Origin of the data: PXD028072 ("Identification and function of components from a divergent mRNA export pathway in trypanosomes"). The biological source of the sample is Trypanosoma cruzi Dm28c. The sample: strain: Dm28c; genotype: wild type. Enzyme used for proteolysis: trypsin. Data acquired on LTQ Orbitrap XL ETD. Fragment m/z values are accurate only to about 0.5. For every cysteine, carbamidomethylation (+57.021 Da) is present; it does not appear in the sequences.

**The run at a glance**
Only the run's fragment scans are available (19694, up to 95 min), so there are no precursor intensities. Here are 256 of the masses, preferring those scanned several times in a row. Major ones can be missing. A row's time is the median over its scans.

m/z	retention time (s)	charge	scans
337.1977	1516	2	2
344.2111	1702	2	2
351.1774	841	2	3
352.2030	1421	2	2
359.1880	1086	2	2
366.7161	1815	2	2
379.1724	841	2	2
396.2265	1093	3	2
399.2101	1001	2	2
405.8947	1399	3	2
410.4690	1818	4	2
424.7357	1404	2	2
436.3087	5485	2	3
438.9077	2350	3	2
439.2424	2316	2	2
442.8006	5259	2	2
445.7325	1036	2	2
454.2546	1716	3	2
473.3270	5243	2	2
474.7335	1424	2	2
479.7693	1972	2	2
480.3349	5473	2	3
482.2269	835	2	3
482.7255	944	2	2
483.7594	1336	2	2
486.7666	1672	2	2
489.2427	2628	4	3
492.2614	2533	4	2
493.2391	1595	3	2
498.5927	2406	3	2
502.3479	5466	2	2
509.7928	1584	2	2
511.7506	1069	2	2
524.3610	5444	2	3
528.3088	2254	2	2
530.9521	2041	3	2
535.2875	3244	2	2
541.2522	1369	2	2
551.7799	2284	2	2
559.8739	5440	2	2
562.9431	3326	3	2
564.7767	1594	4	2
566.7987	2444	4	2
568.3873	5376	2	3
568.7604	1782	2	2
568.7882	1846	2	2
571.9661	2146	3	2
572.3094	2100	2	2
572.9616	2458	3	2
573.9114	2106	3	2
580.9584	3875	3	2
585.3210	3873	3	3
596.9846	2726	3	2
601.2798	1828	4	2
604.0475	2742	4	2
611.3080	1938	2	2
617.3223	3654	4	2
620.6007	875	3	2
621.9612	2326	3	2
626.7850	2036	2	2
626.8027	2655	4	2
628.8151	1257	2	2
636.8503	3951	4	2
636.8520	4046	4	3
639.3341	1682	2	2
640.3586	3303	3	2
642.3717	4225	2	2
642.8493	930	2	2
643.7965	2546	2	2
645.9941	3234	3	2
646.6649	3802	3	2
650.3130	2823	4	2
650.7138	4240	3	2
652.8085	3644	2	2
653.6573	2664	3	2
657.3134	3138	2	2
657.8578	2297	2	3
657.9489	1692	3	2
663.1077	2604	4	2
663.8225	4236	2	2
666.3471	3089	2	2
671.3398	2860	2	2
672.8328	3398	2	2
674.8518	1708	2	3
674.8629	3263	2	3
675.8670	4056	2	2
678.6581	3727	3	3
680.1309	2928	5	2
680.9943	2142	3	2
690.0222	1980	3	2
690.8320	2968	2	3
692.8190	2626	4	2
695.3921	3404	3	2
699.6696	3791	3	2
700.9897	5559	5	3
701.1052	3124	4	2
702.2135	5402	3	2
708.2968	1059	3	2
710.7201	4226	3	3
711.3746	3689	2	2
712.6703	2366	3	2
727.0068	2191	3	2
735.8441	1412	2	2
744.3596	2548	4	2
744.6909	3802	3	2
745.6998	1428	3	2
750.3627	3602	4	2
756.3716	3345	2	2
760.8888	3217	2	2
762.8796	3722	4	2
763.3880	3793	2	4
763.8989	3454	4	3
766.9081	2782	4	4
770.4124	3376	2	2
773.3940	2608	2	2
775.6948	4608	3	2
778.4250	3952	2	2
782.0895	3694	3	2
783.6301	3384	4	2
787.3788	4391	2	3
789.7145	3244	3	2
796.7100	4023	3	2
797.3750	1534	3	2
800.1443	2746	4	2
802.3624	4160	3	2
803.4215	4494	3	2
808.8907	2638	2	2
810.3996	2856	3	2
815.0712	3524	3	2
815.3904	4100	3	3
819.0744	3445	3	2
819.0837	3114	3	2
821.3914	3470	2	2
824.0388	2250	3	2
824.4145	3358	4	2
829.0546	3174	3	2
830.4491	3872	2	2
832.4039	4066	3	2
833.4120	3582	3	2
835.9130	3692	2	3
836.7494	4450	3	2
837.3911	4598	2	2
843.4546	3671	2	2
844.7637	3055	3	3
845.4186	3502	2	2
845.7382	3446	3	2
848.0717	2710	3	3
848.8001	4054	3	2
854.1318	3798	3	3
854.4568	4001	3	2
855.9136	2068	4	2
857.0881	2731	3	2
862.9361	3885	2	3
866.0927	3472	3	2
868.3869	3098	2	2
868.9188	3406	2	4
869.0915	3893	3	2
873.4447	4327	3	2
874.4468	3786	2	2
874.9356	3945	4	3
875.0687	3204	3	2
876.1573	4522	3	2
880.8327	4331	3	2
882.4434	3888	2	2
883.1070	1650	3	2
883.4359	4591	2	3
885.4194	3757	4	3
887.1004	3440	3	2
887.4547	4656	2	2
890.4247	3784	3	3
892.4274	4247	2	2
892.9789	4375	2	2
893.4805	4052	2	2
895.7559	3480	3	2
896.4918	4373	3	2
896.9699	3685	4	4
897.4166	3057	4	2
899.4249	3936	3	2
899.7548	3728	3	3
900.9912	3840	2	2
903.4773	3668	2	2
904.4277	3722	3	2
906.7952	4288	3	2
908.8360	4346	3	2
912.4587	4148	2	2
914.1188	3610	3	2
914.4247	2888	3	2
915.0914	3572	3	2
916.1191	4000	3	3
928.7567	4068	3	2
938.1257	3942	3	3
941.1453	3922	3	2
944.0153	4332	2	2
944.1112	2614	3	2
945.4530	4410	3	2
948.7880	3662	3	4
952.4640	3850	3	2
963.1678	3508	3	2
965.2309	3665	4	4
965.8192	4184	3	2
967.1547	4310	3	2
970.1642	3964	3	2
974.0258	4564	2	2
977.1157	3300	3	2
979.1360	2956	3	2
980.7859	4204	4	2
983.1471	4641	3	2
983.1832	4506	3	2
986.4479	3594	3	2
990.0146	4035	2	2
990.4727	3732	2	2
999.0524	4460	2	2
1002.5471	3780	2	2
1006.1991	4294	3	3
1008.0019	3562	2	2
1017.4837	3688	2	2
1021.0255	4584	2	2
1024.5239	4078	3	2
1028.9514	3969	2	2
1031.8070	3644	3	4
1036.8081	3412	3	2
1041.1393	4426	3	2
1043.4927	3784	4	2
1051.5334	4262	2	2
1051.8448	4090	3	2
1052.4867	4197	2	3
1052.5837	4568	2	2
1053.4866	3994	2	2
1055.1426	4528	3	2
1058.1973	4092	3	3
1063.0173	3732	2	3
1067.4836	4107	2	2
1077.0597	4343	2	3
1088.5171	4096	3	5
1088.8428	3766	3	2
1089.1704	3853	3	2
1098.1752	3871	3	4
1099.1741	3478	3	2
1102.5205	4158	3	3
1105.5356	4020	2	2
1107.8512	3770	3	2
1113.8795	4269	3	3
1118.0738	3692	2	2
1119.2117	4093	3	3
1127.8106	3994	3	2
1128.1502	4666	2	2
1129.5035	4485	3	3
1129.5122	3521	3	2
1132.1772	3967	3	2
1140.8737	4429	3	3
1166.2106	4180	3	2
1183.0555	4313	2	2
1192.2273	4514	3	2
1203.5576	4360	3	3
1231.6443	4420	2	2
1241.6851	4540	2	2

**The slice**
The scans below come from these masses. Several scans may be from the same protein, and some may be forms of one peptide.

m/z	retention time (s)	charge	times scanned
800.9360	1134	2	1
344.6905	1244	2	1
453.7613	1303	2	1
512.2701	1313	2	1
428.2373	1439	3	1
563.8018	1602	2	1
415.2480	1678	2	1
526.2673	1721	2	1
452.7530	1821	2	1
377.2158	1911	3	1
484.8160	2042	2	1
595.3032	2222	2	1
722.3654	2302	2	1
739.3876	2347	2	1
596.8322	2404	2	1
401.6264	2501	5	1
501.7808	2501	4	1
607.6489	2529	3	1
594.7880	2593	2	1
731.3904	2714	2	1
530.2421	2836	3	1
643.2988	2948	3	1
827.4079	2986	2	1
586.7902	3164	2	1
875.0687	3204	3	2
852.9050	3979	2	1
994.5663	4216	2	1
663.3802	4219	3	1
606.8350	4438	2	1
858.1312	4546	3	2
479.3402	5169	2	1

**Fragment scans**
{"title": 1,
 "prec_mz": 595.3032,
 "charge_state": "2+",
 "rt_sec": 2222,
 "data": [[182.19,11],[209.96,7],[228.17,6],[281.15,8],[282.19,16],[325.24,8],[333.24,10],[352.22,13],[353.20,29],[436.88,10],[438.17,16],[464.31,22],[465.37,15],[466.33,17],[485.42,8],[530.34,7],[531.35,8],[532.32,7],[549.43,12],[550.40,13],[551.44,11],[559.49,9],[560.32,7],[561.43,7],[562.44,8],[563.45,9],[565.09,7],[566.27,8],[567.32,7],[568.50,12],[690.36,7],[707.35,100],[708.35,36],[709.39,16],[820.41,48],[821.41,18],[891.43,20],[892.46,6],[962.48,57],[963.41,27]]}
Interpreted peaks:
ion	m/z
y3 +SAR	333.24
y4 +M	464.31
y6 +NE	707.35
y7 +I	820.41
y8 +A	891.43
y9 +A	962.48
y10++ +V	531.35
y6-NH3	690.36
b3-H2O	281.15
b3-NH3	282.19
b4-H2O	352.22
b4-NH3	353.20
b5-NH3	466.33
y6 isotope	708.35
y7 isotope	821.41
y8 isotope	892.46
y9 isotope	963.41
Suggested sequence: QVAAINEMSAR
Probability correct: 0.99

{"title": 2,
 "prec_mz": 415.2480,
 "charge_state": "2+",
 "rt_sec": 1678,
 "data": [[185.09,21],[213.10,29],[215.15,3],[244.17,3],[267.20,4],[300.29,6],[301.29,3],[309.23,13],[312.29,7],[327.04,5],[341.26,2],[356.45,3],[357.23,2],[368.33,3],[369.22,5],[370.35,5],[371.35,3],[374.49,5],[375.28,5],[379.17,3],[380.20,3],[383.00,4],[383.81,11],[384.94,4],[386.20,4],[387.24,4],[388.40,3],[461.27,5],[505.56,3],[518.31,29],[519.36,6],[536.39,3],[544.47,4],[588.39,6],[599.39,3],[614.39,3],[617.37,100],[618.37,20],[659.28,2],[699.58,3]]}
Interpreted peaks:
ion	m/z
y4	461.27
y5 +G	518.31
y6 +V	617.37
y6++	309.23
b2 +LV	213.10
b3 +V	312.29
b4 +G	369.22
y6-H2O	599.39
a2	185.09
a4	341.26
y5 isotope	519.36
y6 isotope	618.37
Suggested sequence: LVVGSQAR
Probability correct: 0.99

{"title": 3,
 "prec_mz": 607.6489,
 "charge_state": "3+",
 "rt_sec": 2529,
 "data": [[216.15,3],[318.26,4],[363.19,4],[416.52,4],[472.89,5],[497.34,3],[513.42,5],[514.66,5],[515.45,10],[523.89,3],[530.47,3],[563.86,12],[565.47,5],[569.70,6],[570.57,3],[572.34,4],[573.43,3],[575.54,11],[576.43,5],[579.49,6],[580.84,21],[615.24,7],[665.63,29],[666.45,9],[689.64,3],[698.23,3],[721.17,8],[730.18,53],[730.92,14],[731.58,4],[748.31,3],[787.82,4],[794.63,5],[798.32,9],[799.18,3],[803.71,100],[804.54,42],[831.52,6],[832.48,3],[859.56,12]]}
Interpreted peaks:
ion	m/z
y4	513.42
y7 +NGM[Oxidation]	831.52
y8++ +I	472.89
y10++ +NV	579.49
y12++ +TA	665.63
y13++ +E	730.18
y14++ +F	803.71
b2 +NT	216.15
b3 +F	363.19
y13-H2O++	721.17
y15-H2O+++	563.86
y7 isotope	832.48
Suggested sequence: NTFETANVINGM[Oxidation]PLRK
Probability correct: 0.99

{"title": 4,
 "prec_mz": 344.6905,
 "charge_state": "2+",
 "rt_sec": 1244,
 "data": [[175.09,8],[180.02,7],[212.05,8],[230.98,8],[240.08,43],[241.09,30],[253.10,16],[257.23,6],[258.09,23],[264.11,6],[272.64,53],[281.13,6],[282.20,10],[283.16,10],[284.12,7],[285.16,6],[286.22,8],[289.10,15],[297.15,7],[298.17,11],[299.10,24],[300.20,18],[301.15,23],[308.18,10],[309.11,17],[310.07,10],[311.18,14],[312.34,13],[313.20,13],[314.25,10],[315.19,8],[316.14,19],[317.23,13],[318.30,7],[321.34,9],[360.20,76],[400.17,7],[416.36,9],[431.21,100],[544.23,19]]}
Interpreted peaks:
ion	m/z
y1 +R	175.09
y3 +GG	289.10
y4 +A	360.20
y5 +A	431.21
b2 +KE	258.09
b4 +AA	400.17
b2-H2O	240.08
b3-H2O	311.18
a3	301.15
Suggested sequence: KEAAGGR
Probability correct: 0.75
Alternatives: another sequence or form (0.25)

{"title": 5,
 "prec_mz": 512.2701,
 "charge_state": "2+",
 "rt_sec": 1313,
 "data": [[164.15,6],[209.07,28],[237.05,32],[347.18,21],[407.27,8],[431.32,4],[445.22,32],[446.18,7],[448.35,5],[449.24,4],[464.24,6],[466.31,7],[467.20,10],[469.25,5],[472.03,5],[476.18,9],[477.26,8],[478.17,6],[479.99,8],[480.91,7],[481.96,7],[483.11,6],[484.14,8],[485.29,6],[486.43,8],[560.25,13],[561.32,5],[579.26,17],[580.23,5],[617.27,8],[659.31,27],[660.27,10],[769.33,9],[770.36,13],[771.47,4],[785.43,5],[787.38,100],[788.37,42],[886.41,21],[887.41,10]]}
Interpreted peaks:
ion	m/z
y4	445.22
y5 +D	560.25
y6 +V	659.31
y7 +Q	787.38
y8 +V	886.41
b2 +HV	237.05
b4 +QV	464.24
b5 +D	579.26
y7-H2O	769.33
y7-NH3	770.36
b3-H2O	347.18
a2	209.07
b5 isotope	580.23
y6 isotope	660.27
y7-NH3 isotope	771.47
y7 isotope	788.37
y8 isotope	887.41
Suggested sequence: HVQVDQAAR
Probability correct: 0.99

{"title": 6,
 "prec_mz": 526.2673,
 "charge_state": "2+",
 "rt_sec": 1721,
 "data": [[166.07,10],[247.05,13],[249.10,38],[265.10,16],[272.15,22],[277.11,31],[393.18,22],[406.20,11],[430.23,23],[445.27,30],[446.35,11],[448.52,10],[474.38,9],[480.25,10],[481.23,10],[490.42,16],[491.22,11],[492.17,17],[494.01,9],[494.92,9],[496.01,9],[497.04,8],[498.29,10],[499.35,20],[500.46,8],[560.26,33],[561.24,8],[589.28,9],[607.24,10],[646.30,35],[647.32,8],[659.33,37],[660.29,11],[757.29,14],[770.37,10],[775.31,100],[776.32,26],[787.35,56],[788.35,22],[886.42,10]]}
Against scan 5, this peptide measures about 27.99 Da heavier. The peaks in common include scan 5's y4, y5, y6, y7 and y8. Moved by the same mass: that scan's b2 to 265.10, b4 to 492.17, b5 to 607.24.
Interpreted peaks:
ion	m/z
y4	445.27
y5 +D	560.26
y6 +V	659.33
y7 +Q	787.35
y8 +V	886.42
b1 +[Formyl]-H	166.07
b2 +V	265.10
b3 +Q	393.18
b4 +V	492.17
b5 +D	607.24
y7-NH3	770.37
b2-H2O	247.05
b5-H2O	589.28
y4 isotope	446.35
y5 isotope	561.24
y6 isotope	660.29
Suggested sequence: [Formyl]-HVQVDQAAR
Probability correct: 0.85
Alternatives: another sequence or form (0.15)

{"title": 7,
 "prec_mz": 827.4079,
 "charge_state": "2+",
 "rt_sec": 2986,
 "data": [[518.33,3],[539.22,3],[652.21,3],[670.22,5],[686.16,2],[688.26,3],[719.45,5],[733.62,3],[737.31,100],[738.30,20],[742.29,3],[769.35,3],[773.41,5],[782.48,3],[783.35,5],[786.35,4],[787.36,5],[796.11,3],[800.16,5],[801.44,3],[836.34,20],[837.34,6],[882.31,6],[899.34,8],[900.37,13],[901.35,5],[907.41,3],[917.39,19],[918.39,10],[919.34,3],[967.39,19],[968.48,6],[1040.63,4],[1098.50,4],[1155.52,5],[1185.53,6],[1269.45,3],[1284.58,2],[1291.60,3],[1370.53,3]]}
Interpreted peaks:
ion	m/z
y6	737.31
y7 +V	836.34
y8 +M	967.39
y9 +M	1098.50
y10 +G	1155.52
y11 +N	1269.45
y12 +T	1370.53
y13++ +I	742.29
b9	917.39
b12 +PNY	1291.60
b6-NH3	539.22
b7-NH3	670.22
b8-NH3	801.44
b9-H2O	899.34
b9-NH3	900.37
y6 isotope	738.30
y7 isotope	837.34
b9-NH3 isotope	901.35
b9 isotope	918.39
y8 isotope	968.48
Suggested sequence: AVITNGMMVPNYSTR
Probability correct: 0.99

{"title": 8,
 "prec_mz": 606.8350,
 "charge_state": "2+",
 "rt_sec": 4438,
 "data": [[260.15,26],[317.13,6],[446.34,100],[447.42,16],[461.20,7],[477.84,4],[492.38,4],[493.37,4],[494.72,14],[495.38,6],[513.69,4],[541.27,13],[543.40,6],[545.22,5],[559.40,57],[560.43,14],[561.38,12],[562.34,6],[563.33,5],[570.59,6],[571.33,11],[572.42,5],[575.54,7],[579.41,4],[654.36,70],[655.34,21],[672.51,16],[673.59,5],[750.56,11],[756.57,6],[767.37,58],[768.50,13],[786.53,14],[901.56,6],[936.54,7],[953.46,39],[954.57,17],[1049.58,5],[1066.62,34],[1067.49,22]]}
Interpreted peaks:
ion	m/z
y2 +IK	260.15
y3 +W	446.34
y4 +L	559.40
y5 +L	672.51
y6 +N	786.53
y7 +D	901.56
y8++ +S	494.72
b5	541.27
b6 +L	654.36
b7 +L	767.37
b8 +W	953.46
b9 +I	1066.62
b8-NH3	936.54
b9-NH3	1049.58
y3 isotope	447.42
y4 isotope	560.43
b6 isotope	655.34
y5 isotope	673.59
b7 isotope	768.50
b8 isotope	954.57
b9 isotope	1067.49
Suggested sequence: [Gln->pyro-Glu]-QISDNLLWIK
Probability correct: 0.99

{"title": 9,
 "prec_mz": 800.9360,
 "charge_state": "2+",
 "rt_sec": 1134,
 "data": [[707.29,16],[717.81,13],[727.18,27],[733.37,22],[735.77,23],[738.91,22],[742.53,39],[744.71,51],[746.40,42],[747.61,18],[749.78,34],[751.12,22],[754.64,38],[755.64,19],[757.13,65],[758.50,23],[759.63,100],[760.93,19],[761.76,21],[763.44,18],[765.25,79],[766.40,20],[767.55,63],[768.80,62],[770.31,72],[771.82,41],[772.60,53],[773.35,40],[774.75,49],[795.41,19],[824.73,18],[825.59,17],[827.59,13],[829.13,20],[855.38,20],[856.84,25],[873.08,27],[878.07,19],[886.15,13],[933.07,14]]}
Interpreted peaks: no ion series assigned
Suggested sequence: unidentified

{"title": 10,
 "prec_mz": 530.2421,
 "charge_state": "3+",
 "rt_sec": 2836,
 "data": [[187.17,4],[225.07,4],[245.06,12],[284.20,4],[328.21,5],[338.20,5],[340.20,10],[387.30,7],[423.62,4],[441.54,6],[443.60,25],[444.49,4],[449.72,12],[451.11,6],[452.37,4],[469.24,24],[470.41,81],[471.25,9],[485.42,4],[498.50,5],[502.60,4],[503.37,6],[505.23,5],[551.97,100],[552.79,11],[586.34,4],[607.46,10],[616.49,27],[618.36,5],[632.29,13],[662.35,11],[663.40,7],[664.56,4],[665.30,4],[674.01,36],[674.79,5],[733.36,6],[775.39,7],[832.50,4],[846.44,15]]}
Interpreted peaks:
ion	m/z
y2 +YR	338.20
y3 +M	469.24
y4 +Y	632.29
y7++ +GHI	470.41
y8++ +Y	551.97
y9++ +E	616.49
y10++ +D	674.01
y10+++	449.72
y9-H2O++	607.46
b2-H2O	225.07
b3-H2O	340.20
Suggested sequence: ELDEYGHIYMYR
Probability correct: 0.99

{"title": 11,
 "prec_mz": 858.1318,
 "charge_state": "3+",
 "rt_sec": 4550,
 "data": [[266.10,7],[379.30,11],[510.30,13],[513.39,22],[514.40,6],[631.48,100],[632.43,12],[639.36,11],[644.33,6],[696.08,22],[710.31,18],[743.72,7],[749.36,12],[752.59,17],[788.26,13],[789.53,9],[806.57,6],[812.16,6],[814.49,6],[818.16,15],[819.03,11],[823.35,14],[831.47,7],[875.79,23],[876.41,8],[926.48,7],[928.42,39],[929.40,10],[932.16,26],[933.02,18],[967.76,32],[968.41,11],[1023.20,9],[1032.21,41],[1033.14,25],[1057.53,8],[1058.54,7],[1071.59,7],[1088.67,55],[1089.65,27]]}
Interpreted peaks: no ion series assigned
Suggested sequence: no confident match

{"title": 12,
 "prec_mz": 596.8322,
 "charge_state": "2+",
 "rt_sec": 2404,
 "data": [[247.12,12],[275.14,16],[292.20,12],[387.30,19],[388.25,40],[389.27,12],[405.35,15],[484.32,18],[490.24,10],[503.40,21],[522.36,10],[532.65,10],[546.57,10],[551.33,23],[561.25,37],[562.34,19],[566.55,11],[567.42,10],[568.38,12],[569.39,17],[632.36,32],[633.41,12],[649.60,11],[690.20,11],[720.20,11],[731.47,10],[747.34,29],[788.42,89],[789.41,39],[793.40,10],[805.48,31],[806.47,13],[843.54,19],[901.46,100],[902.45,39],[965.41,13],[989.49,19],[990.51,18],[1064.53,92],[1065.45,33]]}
Interpreted peaks:
ion	m/z
y4	388.25
y5 +D	503.40
y6 +E	632.36
y7 +V	731.47
y8 +G	788.42
y9 +L	901.46
y10 +Y	1064.53
b2 +KY	292.20
b3 +L	405.35
b5 +GV	561.25
b7 +ED	805.48
b9 +LA	989.49
b3-H2O	387.30
y3 or b2-NH3	275.14
y4 isotope	389.27
y6 isotope	633.41
y8 isotope	789.41
b7 isotope	806.47
y9 isotope	902.45
y10 isotope	1065.45
Suggested sequence: KYLGVEDLAGK
Probability correct: 0.99

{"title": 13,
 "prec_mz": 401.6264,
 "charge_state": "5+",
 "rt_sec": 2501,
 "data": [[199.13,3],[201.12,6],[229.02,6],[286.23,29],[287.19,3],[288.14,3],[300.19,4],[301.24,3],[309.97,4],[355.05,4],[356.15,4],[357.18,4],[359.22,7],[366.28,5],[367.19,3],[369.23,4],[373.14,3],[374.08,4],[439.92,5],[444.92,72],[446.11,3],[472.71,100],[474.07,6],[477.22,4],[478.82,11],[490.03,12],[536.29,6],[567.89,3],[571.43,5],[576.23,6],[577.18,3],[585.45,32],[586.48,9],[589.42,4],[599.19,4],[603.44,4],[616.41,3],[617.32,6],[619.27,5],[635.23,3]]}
Interpreted peaks:
ion	m/z
y3 +VLK	359.22
y5 +PD	571.43
y8++ +HVH	472.71
y10++ +PQ	585.45
b2 +VE	229.02
b5 +GLH	536.29
b13+++	478.82
a2	201.12
b3 or y5++	286.23
Suggested sequence: VEGLHVTVPQHVHPDVLK
Probability correct: 0.99

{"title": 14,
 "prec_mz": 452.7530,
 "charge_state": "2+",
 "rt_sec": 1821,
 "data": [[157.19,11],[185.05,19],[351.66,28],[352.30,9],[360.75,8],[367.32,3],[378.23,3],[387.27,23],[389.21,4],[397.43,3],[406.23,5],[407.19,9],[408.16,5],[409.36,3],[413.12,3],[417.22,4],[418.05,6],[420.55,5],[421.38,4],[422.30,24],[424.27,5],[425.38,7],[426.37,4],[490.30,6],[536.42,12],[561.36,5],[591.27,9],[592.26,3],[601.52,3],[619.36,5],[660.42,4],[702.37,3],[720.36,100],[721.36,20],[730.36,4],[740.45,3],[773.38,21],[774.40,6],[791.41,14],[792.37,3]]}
Interpreted peaks:
ion	m/z
y3 +LEK	389.21
y4 +T	490.30
y5 +E	619.36
y6 +T	720.36
y6++	360.75
y7 +A	791.41
b2 +IA	185.05
y6-H2O	702.37
y6-H2O++	351.66
y7-H2O	773.38
b7-H2O	740.45
a2	157.19
a7	730.36
y7-H2O++ or a4	387.27
y6 isotope	721.36
y7 isotope	792.37
Suggested sequence: IATETLEK
Probability correct: 0.99

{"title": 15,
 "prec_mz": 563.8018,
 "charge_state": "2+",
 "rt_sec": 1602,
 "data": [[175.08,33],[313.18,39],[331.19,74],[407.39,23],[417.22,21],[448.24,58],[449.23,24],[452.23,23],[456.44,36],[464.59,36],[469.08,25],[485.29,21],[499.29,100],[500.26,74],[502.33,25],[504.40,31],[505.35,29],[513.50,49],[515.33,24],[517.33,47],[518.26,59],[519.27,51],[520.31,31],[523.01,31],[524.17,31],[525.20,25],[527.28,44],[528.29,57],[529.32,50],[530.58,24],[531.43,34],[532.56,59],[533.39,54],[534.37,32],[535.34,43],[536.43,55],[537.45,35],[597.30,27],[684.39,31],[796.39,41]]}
Interpreted peaks:
ion	m/z
y1 +R	175.08
y2 +R	331.19
y4 +AD	517.33
y9++	513.50
b3 +TPN	313.18
b8	796.39
y5-NH3	597.30
a5	485.29
Suggested sequence: TPNLSPADRR
Probability correct: 0.98

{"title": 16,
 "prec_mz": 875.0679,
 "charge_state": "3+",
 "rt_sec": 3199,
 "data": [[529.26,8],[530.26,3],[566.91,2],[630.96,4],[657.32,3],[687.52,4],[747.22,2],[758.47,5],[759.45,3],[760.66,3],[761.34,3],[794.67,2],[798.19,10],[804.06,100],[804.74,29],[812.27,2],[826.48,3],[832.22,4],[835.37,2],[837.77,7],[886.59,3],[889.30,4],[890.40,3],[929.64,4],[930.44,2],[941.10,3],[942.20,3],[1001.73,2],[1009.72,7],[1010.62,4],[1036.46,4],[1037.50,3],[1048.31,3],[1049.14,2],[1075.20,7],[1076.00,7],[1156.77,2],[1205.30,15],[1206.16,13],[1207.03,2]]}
Interpreted peaks:
ion	m/z
y4	529.26
y5 +Q	657.32
y6 +T	758.47
y7 +M	889.30
y8 +F	1036.46
y15++	929.64
y16++ +C	1009.72
y17++ +M	1075.20
y18++ +Y	1156.77
y19++ +P	1205.30
y19+++	804.06
y19-NH3+++ or y19-H2O+++	798.19
y4 isotope	530.26
y6 isotope	759.45
y7 isotope	890.40
Suggested sequence: ITPYMCSPCHVQLFMTQPQER
Probability correct: 0.99

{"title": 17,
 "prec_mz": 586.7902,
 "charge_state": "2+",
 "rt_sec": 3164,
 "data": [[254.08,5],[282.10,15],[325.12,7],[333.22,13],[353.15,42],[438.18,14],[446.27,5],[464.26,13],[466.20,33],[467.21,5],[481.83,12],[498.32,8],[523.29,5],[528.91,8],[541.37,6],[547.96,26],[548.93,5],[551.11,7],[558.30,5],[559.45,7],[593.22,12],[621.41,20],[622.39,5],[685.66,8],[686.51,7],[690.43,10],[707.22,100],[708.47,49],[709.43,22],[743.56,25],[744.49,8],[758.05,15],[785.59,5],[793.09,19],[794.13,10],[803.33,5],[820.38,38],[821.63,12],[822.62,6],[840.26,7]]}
Relative to scan 1, the neutral mass is about 17.03 Da lighter. The peaks in common include scan 1's y3, y4, y6 and y7.
Interpreted peaks:
ion	m/z
y3 +SAR	333.22
y4 +M	464.26
y5 +E	593.22
y6 +N	707.22
y7 +I	820.38
y9++ +AA	481.83
b3 +[Gln->pyro-Glu]-QVA	282.10
b4 +A	353.15
b5 +I	466.20
b8 +NEM	840.26
y7-NH3	803.33
a3	254.08
a4	325.12
b5 isotope	467.21
Suggested sequence: [Gln->pyro-Glu]-QVAAINEMSAR
Probability correct: 0.99

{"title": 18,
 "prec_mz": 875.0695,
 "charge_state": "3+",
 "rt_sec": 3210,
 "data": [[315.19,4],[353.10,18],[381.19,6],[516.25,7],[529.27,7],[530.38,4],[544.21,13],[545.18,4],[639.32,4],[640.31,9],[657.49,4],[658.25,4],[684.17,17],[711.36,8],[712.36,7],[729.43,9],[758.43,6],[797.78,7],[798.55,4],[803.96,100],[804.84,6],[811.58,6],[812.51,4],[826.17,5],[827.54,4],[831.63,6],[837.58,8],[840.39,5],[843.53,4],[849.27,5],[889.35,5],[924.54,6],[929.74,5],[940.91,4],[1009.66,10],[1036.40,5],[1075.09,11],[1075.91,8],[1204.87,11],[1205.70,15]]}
The same precursor as scan 16 and at about the same time. Recurring here: that scan's y6, y7, y8, y15++, y16++, y17++, y19++ and y19+++.
Interpreted peaks:
ion	m/z
y4	529.27
y5 +Q	657.49
y6 +T	758.43
y7 +M	889.35
y8 +F	1036.40
y15++	929.74
y16++ +C	1009.66
y17++ +M	1075.09
y19++ +PY	1204.87
y19+++	803.96
y5-NH3	640.31
b15-H2O++	924.54
y13++ or y20+++	837.58
Suggested sequence: ITPYMCSPCHVQLFMTQPQER
Probability correct: 0.99

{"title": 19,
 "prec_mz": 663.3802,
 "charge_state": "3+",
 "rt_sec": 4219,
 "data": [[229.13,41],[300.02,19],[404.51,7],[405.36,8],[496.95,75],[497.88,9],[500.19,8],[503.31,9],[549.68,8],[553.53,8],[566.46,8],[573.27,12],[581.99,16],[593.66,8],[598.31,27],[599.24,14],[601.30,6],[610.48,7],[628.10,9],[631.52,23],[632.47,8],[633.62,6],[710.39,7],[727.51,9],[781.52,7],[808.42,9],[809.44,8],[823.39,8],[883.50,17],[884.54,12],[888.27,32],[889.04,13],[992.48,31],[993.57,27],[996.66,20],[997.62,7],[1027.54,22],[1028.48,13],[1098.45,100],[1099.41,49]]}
Interpreted peaks:
ion	m/z
y5	598.31
y7 +PL	808.42
y9 +PS	992.48
y9++	496.95
y10++ +I	553.53
y12++ +VG	631.52
y17++	888.27
b7	727.51
b9 +VG	883.50
b10 +I	996.66
b6-H2O	610.48
b7-NH3	710.39
y11-NH3++ or y11-H2O++	573.27
y11++ or b12-H2O++	581.99
y5 isotope	599.24
b9 isotope	884.54
b10 isotope	997.62
Suggested sequence: NVLTSLVVGIPSPLPPPCK
Probability correct: 0.99

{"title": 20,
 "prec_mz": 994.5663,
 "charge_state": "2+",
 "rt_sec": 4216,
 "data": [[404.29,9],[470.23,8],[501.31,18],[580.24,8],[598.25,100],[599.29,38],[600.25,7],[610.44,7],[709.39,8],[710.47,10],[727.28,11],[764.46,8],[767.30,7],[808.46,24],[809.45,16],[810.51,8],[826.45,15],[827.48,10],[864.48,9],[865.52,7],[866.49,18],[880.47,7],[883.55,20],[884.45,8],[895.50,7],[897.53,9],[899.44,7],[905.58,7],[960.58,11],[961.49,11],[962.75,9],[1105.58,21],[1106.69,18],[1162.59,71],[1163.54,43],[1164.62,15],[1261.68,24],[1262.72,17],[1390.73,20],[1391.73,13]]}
Same neutral mass as scan 19, in a different charge state and at about the same time. Shared peaks include scan 19's b7, b9 and y5.
Interpreted peaks:
ion	m/z
y3 +PCK	404.29
y4 +P	501.31
y5 +P	598.25
y8 +SPL	895.50
y10 +IP	1105.58
y11 +G	1162.59
y12 +V	1261.68
b7	727.28
b8 +V	826.45
b9 +G	883.55
b14	1390.73
y5-H2O	580.24
b6-H2O	610.44
b7-H2O	709.39
b7-NH3	710.47
b9-NH3	866.49
y7 or b8-H2O	808.46
y5 isotope	599.29
b9 isotope	884.45
y10 isotope	1106.69
y11 isotope	1163.54
y12 isotope	1262.72
b14 isotope	1391.73
Suggested sequence: NVLTSLVVGIPSPLPPPCK
Probability correct: 0.90

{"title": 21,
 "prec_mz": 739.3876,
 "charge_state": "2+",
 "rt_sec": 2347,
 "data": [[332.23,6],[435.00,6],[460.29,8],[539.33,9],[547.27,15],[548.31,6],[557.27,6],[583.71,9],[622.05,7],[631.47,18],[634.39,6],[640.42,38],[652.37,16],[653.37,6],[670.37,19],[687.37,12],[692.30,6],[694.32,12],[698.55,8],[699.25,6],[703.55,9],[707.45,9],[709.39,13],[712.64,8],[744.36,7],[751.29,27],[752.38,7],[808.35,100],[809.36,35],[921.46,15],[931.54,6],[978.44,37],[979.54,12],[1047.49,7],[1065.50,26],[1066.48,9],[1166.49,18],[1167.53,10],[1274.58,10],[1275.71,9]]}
Interpreted peaks:
ion	m/z
y3 +QGK	332.23
y5 +GA	460.29
y6 +S	547.27
y7 +M[Oxidation]	694.32
y8 +G	751.29
y9 +G	808.35
y10 +L	921.46
y11 +G	978.44
y12 +S	1065.50
y13 +T	1166.49
y13++	583.71
y14++ +L	640.42
b6	557.27
b7 +L	670.37
b10 +GGM[Oxidation]	931.54
b14	1274.58
y14-H2O++	631.47
b6-H2O	539.33
b7-H2O	652.37
b8-H2O	709.39
y6 isotope	548.31
y8 isotope	752.38
y9 isotope	809.36
y11 isotope	979.54
y12 isotope	1066.48
y13 isotope	1167.53
b14 isotope	1275.71
Suggested sequence: VVLTSGLGGM[Oxidation]SGAQGK
Probability correct: 0.99

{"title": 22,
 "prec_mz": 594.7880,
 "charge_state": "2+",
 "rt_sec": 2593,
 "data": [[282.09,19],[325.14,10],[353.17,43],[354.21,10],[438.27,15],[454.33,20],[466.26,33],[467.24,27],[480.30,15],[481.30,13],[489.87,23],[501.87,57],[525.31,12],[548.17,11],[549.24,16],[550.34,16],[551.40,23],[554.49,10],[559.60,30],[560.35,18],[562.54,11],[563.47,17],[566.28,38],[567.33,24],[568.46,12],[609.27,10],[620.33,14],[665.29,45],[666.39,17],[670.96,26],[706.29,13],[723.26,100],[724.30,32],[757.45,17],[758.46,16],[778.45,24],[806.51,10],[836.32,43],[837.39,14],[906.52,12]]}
Relative to scan 17, this peptide measures about 16.00 Da heavier. Shared peaks include that scan's b3, b4 and b5. Moved by the same mass, divided by the ion's charge: scan 17's y4 to 480.30, y5 to 609.27, y6 to 723.26, y7 to 836.32, y9++ to 489.87.
Interpreted peaks:
ion	m/z
y4	480.30
y5 +E	609.27
y6 +N	723.26
y7 +I	836.32
y8++ +A	454.33
y9++ +A	489.87
b3 +[Gln->pyro-Glu]-QVA	282.09
b4 +A	353.17
b5 +I	466.26
y6-NH3	706.29
a4	325.14
a5	438.27
b4 isotope	354.21
y6 isotope	724.30
y7 isotope	837.39
Suggested sequence: [Gln->pyro-Glu]-QVAAINEM[Oxidation]SAR
Probability correct: 0.99

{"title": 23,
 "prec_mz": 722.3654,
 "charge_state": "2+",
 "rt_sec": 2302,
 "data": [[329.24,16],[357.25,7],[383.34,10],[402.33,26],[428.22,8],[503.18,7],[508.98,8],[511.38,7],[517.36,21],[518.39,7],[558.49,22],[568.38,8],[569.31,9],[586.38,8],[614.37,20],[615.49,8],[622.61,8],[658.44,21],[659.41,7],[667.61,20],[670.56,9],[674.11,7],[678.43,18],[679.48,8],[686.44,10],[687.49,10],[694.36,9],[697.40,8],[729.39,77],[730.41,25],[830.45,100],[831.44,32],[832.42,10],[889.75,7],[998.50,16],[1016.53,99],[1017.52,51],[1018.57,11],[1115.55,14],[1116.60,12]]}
Interpreted peaks:
ion	m/z
y3 +KVR	402.33
y4 +D	517.36
y6 +PD	729.39
y7 +T	830.45
y8 +W	1016.53
y8++	508.98
y9 +V	1115.55
y9++	558.49
y11++ +AE	658.44
b4	329.24
b5 +V	428.22
b6 +W	614.37
y8-H2O	998.50
b7-H2O	697.40
y4 isotope	518.39
b6 isotope	615.49
y6 isotope	730.41
y7 isotope	831.44
y8 isotope	1017.52
y9 isotope	1116.60
Suggested sequence: AGAEVWTPDDKVR
Probability correct: 0.99

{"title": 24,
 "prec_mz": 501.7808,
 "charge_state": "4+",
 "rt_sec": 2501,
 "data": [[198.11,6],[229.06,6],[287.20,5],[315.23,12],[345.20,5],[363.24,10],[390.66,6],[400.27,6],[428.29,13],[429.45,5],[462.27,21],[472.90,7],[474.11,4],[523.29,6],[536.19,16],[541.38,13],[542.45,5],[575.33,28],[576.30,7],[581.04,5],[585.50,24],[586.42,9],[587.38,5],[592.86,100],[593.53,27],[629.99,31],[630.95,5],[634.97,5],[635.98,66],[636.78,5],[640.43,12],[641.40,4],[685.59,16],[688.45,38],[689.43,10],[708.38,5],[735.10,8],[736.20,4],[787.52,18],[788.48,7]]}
Same neutral mass as scan 13, in a different charge state and at about the same time. Recurring here: that scan's b2, b5 and y10++.
Interpreted peaks:
ion	m/z
y10++	585.50
y11++ +V	634.97
y12++ +T	685.59
y13++ +V	735.10
y16+++ +GLH	592.86
y17+++ +E	635.98
b2 +VE	229.06
b5 +GLH	536.19
Suggested sequence: VEGLHVTVPQHVHPDVLK
Probability correct: 0.99

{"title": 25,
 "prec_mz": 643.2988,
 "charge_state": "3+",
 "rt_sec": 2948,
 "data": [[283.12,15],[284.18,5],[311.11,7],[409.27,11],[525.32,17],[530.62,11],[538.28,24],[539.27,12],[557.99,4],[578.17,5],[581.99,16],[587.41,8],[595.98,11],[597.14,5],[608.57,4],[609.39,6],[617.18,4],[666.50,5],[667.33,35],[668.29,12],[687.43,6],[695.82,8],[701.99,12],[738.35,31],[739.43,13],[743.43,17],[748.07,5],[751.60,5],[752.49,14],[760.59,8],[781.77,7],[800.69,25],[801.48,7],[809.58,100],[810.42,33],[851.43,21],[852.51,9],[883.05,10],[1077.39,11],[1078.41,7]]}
Interpreted peaks:
ion	m/z
y3 +FSR	409.27
y4 +E	538.28
y5 +E	667.33
y6 +A	738.35
y7 +L	851.43
y11++	666.50
y12++ +A	701.99
y13++ +T	752.49
y14++ +N	809.58
y15++ +F	883.05
b2 +YF	311.11
b9	1077.39
b10++ +L	595.98
b12++ +AE	695.82
b13++ +E	760.59
y13-H2O++	743.43
a2	283.12
y5 isotope	668.29
y6 isotope	739.43
y7 isotope	852.51
b9 isotope	1078.41
Suggested sequence: YFNTADHEVLAEEFSR
Probability correct: 0.99

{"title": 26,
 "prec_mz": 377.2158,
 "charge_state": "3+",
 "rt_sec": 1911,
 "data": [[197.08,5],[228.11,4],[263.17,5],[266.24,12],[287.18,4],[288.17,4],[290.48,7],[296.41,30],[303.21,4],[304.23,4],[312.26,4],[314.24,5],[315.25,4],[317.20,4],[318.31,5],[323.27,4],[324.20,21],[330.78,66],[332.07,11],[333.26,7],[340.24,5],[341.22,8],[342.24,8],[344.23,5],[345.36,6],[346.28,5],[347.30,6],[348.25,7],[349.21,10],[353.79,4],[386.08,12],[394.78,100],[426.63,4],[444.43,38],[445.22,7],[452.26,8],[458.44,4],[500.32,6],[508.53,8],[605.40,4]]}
Interpreted peaks:
ion	m/z
y4++	266.24
y5++ +E	330.78
y6++ +Q	394.78
b3-H2O	324.20
b4-H2O	452.26
y6-H2O++ or y6-NH3++	386.08
y3 or y7++	444.43
Suggested sequence: ELVQESLRR
Probability correct: 0.95

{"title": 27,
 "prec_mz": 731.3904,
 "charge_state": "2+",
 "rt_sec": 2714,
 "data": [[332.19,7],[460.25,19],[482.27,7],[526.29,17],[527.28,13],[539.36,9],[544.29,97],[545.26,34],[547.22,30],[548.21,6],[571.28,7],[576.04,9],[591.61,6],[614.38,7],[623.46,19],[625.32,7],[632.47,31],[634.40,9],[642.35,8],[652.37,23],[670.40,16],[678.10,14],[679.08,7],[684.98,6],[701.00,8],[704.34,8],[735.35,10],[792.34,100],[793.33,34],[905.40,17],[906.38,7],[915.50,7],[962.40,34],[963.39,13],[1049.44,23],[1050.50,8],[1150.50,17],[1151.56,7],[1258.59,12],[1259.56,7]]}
Relative to scan 21, the neutral mass is about 15.99 Da lighter. Shared peaks include scan 21's b7, y3, y5 and y6. Shifted by that mass: that scan's b10 to 915.50, b14 to 1258.59, y7 to 678.10, y8 to 735.35, y9 to 792.34.
Interpreted peaks:
ion	m/z
y3 +QGK	332.19
y5 +GA	460.25
y6 +S	547.22
y7 +M	678.10
y8 +G	735.35
y9 +G	792.34
y10 +L	905.40
y11 +G	962.40
y12 +S	1049.44
y13 +T	1150.50
y13++	576.04
y14++ +L	632.47
b7	670.40
b10 +GGM	915.50
b14	1258.59
y14-H2O++	623.46
b5-H2O	482.27
b6-H2O	539.36
b7-H2O	652.37
a7	642.35
y6 isotope	548.21
y7 isotope	679.08
y9 isotope	793.33
y10 isotope	906.38
y11 isotope	963.39
y12 isotope	1050.50
y13 isotope	1151.56
b14 isotope	1259.56
Suggested sequence: VVLTSGLGGMSGAQGK
Probability correct: 0.99

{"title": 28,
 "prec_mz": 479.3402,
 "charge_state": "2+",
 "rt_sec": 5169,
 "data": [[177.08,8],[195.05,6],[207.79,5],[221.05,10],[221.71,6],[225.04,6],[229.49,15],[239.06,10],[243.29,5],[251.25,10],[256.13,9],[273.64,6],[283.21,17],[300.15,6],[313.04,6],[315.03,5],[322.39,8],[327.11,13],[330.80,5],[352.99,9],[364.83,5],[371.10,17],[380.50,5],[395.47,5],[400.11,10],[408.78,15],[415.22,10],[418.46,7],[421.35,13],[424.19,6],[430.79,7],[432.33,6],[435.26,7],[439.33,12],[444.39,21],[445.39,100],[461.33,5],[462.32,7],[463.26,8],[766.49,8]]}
Interpreted peaks: no ion series assigned
Suggested sequence: unknown

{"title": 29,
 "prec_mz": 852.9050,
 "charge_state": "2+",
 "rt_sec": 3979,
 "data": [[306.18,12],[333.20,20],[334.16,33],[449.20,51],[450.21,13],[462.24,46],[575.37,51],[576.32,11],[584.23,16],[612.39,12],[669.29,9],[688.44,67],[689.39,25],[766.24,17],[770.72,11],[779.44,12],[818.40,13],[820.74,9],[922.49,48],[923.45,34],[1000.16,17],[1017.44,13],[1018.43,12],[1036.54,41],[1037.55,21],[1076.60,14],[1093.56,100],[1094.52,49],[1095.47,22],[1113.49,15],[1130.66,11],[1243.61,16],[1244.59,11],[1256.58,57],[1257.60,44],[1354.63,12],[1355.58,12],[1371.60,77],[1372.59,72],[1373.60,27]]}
Interpreted peaks:
ion	m/z
y3 +ASR	333.20
y4 +E	462.24
y5 +L	575.37
y6 +L	688.44
y8 +SF	922.49
y9 +N	1036.54
y10 +G	1093.56
y11 +Y	1256.58
y12 +D	1371.60
y13++ +W	779.44
b2 +FW	334.16
b3 +D	449.20
b4 +Y	612.39
b5 +G	669.29
b8 +NSF	1017.44
b10 +LL	1243.61
y7-NH3	818.40
y10-NH3	1076.60
b6-NH3	766.24
b9-NH3	1113.49
a2	306.18
a4	584.23
b11-H2O or y12-NH3	1354.63
b3 isotope	450.21
y5 isotope	576.32
y6 isotope	689.39
y8 isotope	923.45
y9 isotope	1037.55
y10 isotope	1094.52
b10 isotope	1244.59
y11 isotope	1257.60
Suggested sequence: FWDYGNSFLLEASR
Probability correct: 0.99

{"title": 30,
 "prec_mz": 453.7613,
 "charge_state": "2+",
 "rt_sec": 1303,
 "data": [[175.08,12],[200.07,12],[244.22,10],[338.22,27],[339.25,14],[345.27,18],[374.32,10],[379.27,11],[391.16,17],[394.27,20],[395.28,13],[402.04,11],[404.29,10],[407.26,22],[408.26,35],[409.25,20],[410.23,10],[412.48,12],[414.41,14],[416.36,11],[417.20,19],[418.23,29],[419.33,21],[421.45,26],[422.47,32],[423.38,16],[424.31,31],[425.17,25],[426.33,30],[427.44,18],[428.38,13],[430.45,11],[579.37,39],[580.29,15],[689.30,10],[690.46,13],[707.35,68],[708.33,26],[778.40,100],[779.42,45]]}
Interpreted peaks:
ion	m/z
y1 +R	175.08
y2 +Y	338.22
y4 +QL	579.37
y5 +Q	707.35
y6 +A	778.40
b2 +KA	200.07
y4 isotope	580.29
y5 isotope	708.33
y6 isotope	779.42
Suggested sequence: KAQQLYR
Probability correct: 0.90

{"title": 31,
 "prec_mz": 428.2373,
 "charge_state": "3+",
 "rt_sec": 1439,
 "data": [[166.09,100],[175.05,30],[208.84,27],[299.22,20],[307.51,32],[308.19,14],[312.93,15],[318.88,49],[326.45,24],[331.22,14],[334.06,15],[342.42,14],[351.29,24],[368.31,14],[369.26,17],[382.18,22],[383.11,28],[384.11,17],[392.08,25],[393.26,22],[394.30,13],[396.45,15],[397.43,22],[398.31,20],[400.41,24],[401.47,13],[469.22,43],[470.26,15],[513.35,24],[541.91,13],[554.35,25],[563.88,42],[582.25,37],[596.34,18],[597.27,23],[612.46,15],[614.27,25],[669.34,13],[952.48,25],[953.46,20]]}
Relative to scan 15, this peptide measures about 156.10 Da heavier. Recurring here: that scan's y1, y2 and y9++. Moved by the same mass: scan 15's b3 to 469.22 (b4 here), b8 to 952.48 (b9 here).
Interpreted peaks:
ion	m/z
y1 +R	175.05
y2 +R	331.22
y2++	166.09
y5 +PAD	614.27
y5++	307.51
y6++ +S	351.29
y9++ +PNL	513.35
y10++ +T	563.88
b4	469.22
b5 +L	582.25
b6 +S	669.34
b9 +PAD	952.48
y5-NH3	597.27
b4 isotope	470.26
Suggested sequence: RTPNLSPADRR
Probability correct: 0.99

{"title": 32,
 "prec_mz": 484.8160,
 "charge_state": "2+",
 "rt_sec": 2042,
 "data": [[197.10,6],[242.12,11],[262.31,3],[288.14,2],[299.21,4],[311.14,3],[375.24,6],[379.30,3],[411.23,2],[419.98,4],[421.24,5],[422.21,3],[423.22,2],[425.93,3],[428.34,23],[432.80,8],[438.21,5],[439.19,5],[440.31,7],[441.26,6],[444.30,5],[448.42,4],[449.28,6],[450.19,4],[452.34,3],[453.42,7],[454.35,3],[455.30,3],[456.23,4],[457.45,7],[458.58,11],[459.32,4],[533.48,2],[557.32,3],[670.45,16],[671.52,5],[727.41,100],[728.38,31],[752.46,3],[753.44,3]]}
Interpreted peaks:
ion	m/z
y3 +LSR	375.24
y6 +PVV	670.45
y7 +G	727.41
y8++ +K	428.34
b2 +LK	242.12
b3 +G	299.21
y4-H2O	456.23
b4-NH3	379.30
y6 isotope	671.52
y7 isotope	728.38
Suggested sequence: LKGPVVLSR
Probability correct: 0.99

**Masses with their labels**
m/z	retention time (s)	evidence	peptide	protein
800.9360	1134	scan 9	not assigned	-
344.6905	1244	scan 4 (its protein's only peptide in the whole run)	KEAAGGR (uncertain)	RRP12 HEAT domain-containing protein (A0A2V2XN95), if the peptide is right (rests on one peptide)
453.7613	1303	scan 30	KAQQLYR	Putative 60S ribosomal protein L17 (A0A2V2WQK9)
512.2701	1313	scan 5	HVQVDQAAR	Putative 60S ribosomal protein L17 (A0A2V2WQK9)
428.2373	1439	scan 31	RTPNLSPADRR	urocanate hydratase (A0A2V2VR98)
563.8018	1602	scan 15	TPNLSPADRR	urocanate hydratase (A0A2V2VR98)
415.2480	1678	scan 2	LVVGSQAR	urocanate hydratase (A0A2V2VR98)
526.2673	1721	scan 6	[Formyl]-HVQVDQAAR	Putative 60S ribosomal protein L17 (A0A2V2WQK9)
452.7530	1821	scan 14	IATETLEK	urocanate hydratase (A0A2V2VR98)
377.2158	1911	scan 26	ELVQESLRR	urocanate hydratase (A0A2V2VR98)
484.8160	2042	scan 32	LKGPVVLSR	urocanate hydratase (A0A2V2VR98)
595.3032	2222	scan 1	QVAAINEMSAR	urocanate hydratase (A0A2V2VR98)
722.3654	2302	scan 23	AGAEVWTPDDKVR	urocanate hydratase (A0A2V2VR98)
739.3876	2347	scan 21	VVLTSGLGGM[Oxidation]SGAQGK	urocanate hydratase (A0A2V2VR98)
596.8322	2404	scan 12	KYLGVEDLAGK	urocanate hydratase (A0A2V2VR98)
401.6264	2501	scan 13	VEGLHVTVPQHVHPDVLK	urocanate hydratase (A0A2V2VR98)
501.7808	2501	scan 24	VEGLHVTVPQHVHPDVLK	urocanate hydratase (A0A2V2VR98)
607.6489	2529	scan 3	NTFETANVINGM[Oxidation]PLRK	Putative 60S ribosomal protein L17 (A0A2V2WQK9)
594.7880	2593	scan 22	[Gln->pyro-Glu]-QVAAINEM[Oxidation]SAR	urocanate hydratase (A0A2V2VR98)
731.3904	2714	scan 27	VVLTSGLGGMSGAQGK	urocanate hydratase (A0A2V2VR98)
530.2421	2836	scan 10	ELDEYGHIYMYR	urocanate hydratase (A0A2V2VR98)
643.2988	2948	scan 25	YFNTADHEVLAEEFSR	urocanate hydratase (A0A2V2VR98)
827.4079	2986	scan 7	AVITNGMMVPNYSTR	urocanate hydratase (A0A2V2VR98)
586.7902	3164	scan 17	[Gln->pyro-Glu]-QVAAINEMSAR	urocanate hydratase (A0A2V2VR98)
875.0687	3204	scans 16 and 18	ITPYMCSPCHVQLFMTQPQER	Putative 60S ribosomal protein L17 (A0A2V2WQK9)
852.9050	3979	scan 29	FWDYGNSFLLEASR	urocanate hydratase (A0A2V2VR98)
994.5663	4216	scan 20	NVLTSLVVGIPSPLPPPCK	urocanate hydratase (A0A2V2VR98)
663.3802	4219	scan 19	NVLTSLVVGIPSPLPPPCK	urocanate hydratase (A0A2V2VR98)
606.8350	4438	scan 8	[Gln->pyro-Glu]-QISDNLLWIK	urocanate hydratase (A0A2V2VR98)
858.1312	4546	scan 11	not assigned	-
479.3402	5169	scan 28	not assigned	-

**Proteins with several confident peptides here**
- Scans 1, 2, 7, 8, 10, 12, 13, 14, 15, 17, 19, 20, 21, 22, 23, 24, 25, 26, 27, 29, 31 and 32: 17 peptides of urocanate hydratase (C4B63_11g40, A0A2V2VR98). These scans cover residues 6-24, 36-46, 55-82, 179-193, 237-263, 378-397, 401-427, 471-478, 490-499, 506-513, 538-546 and 656-673 of its 675 residues.
- Scans 3, 5, 6, 16, 18 and 30: 4 peptides of Putative 60S ribosomal protein L17 (C3747_11g332, A0A2V2WQK9). These scans cover residues 28-49, 116-124 and 136-156 of its 166 residues.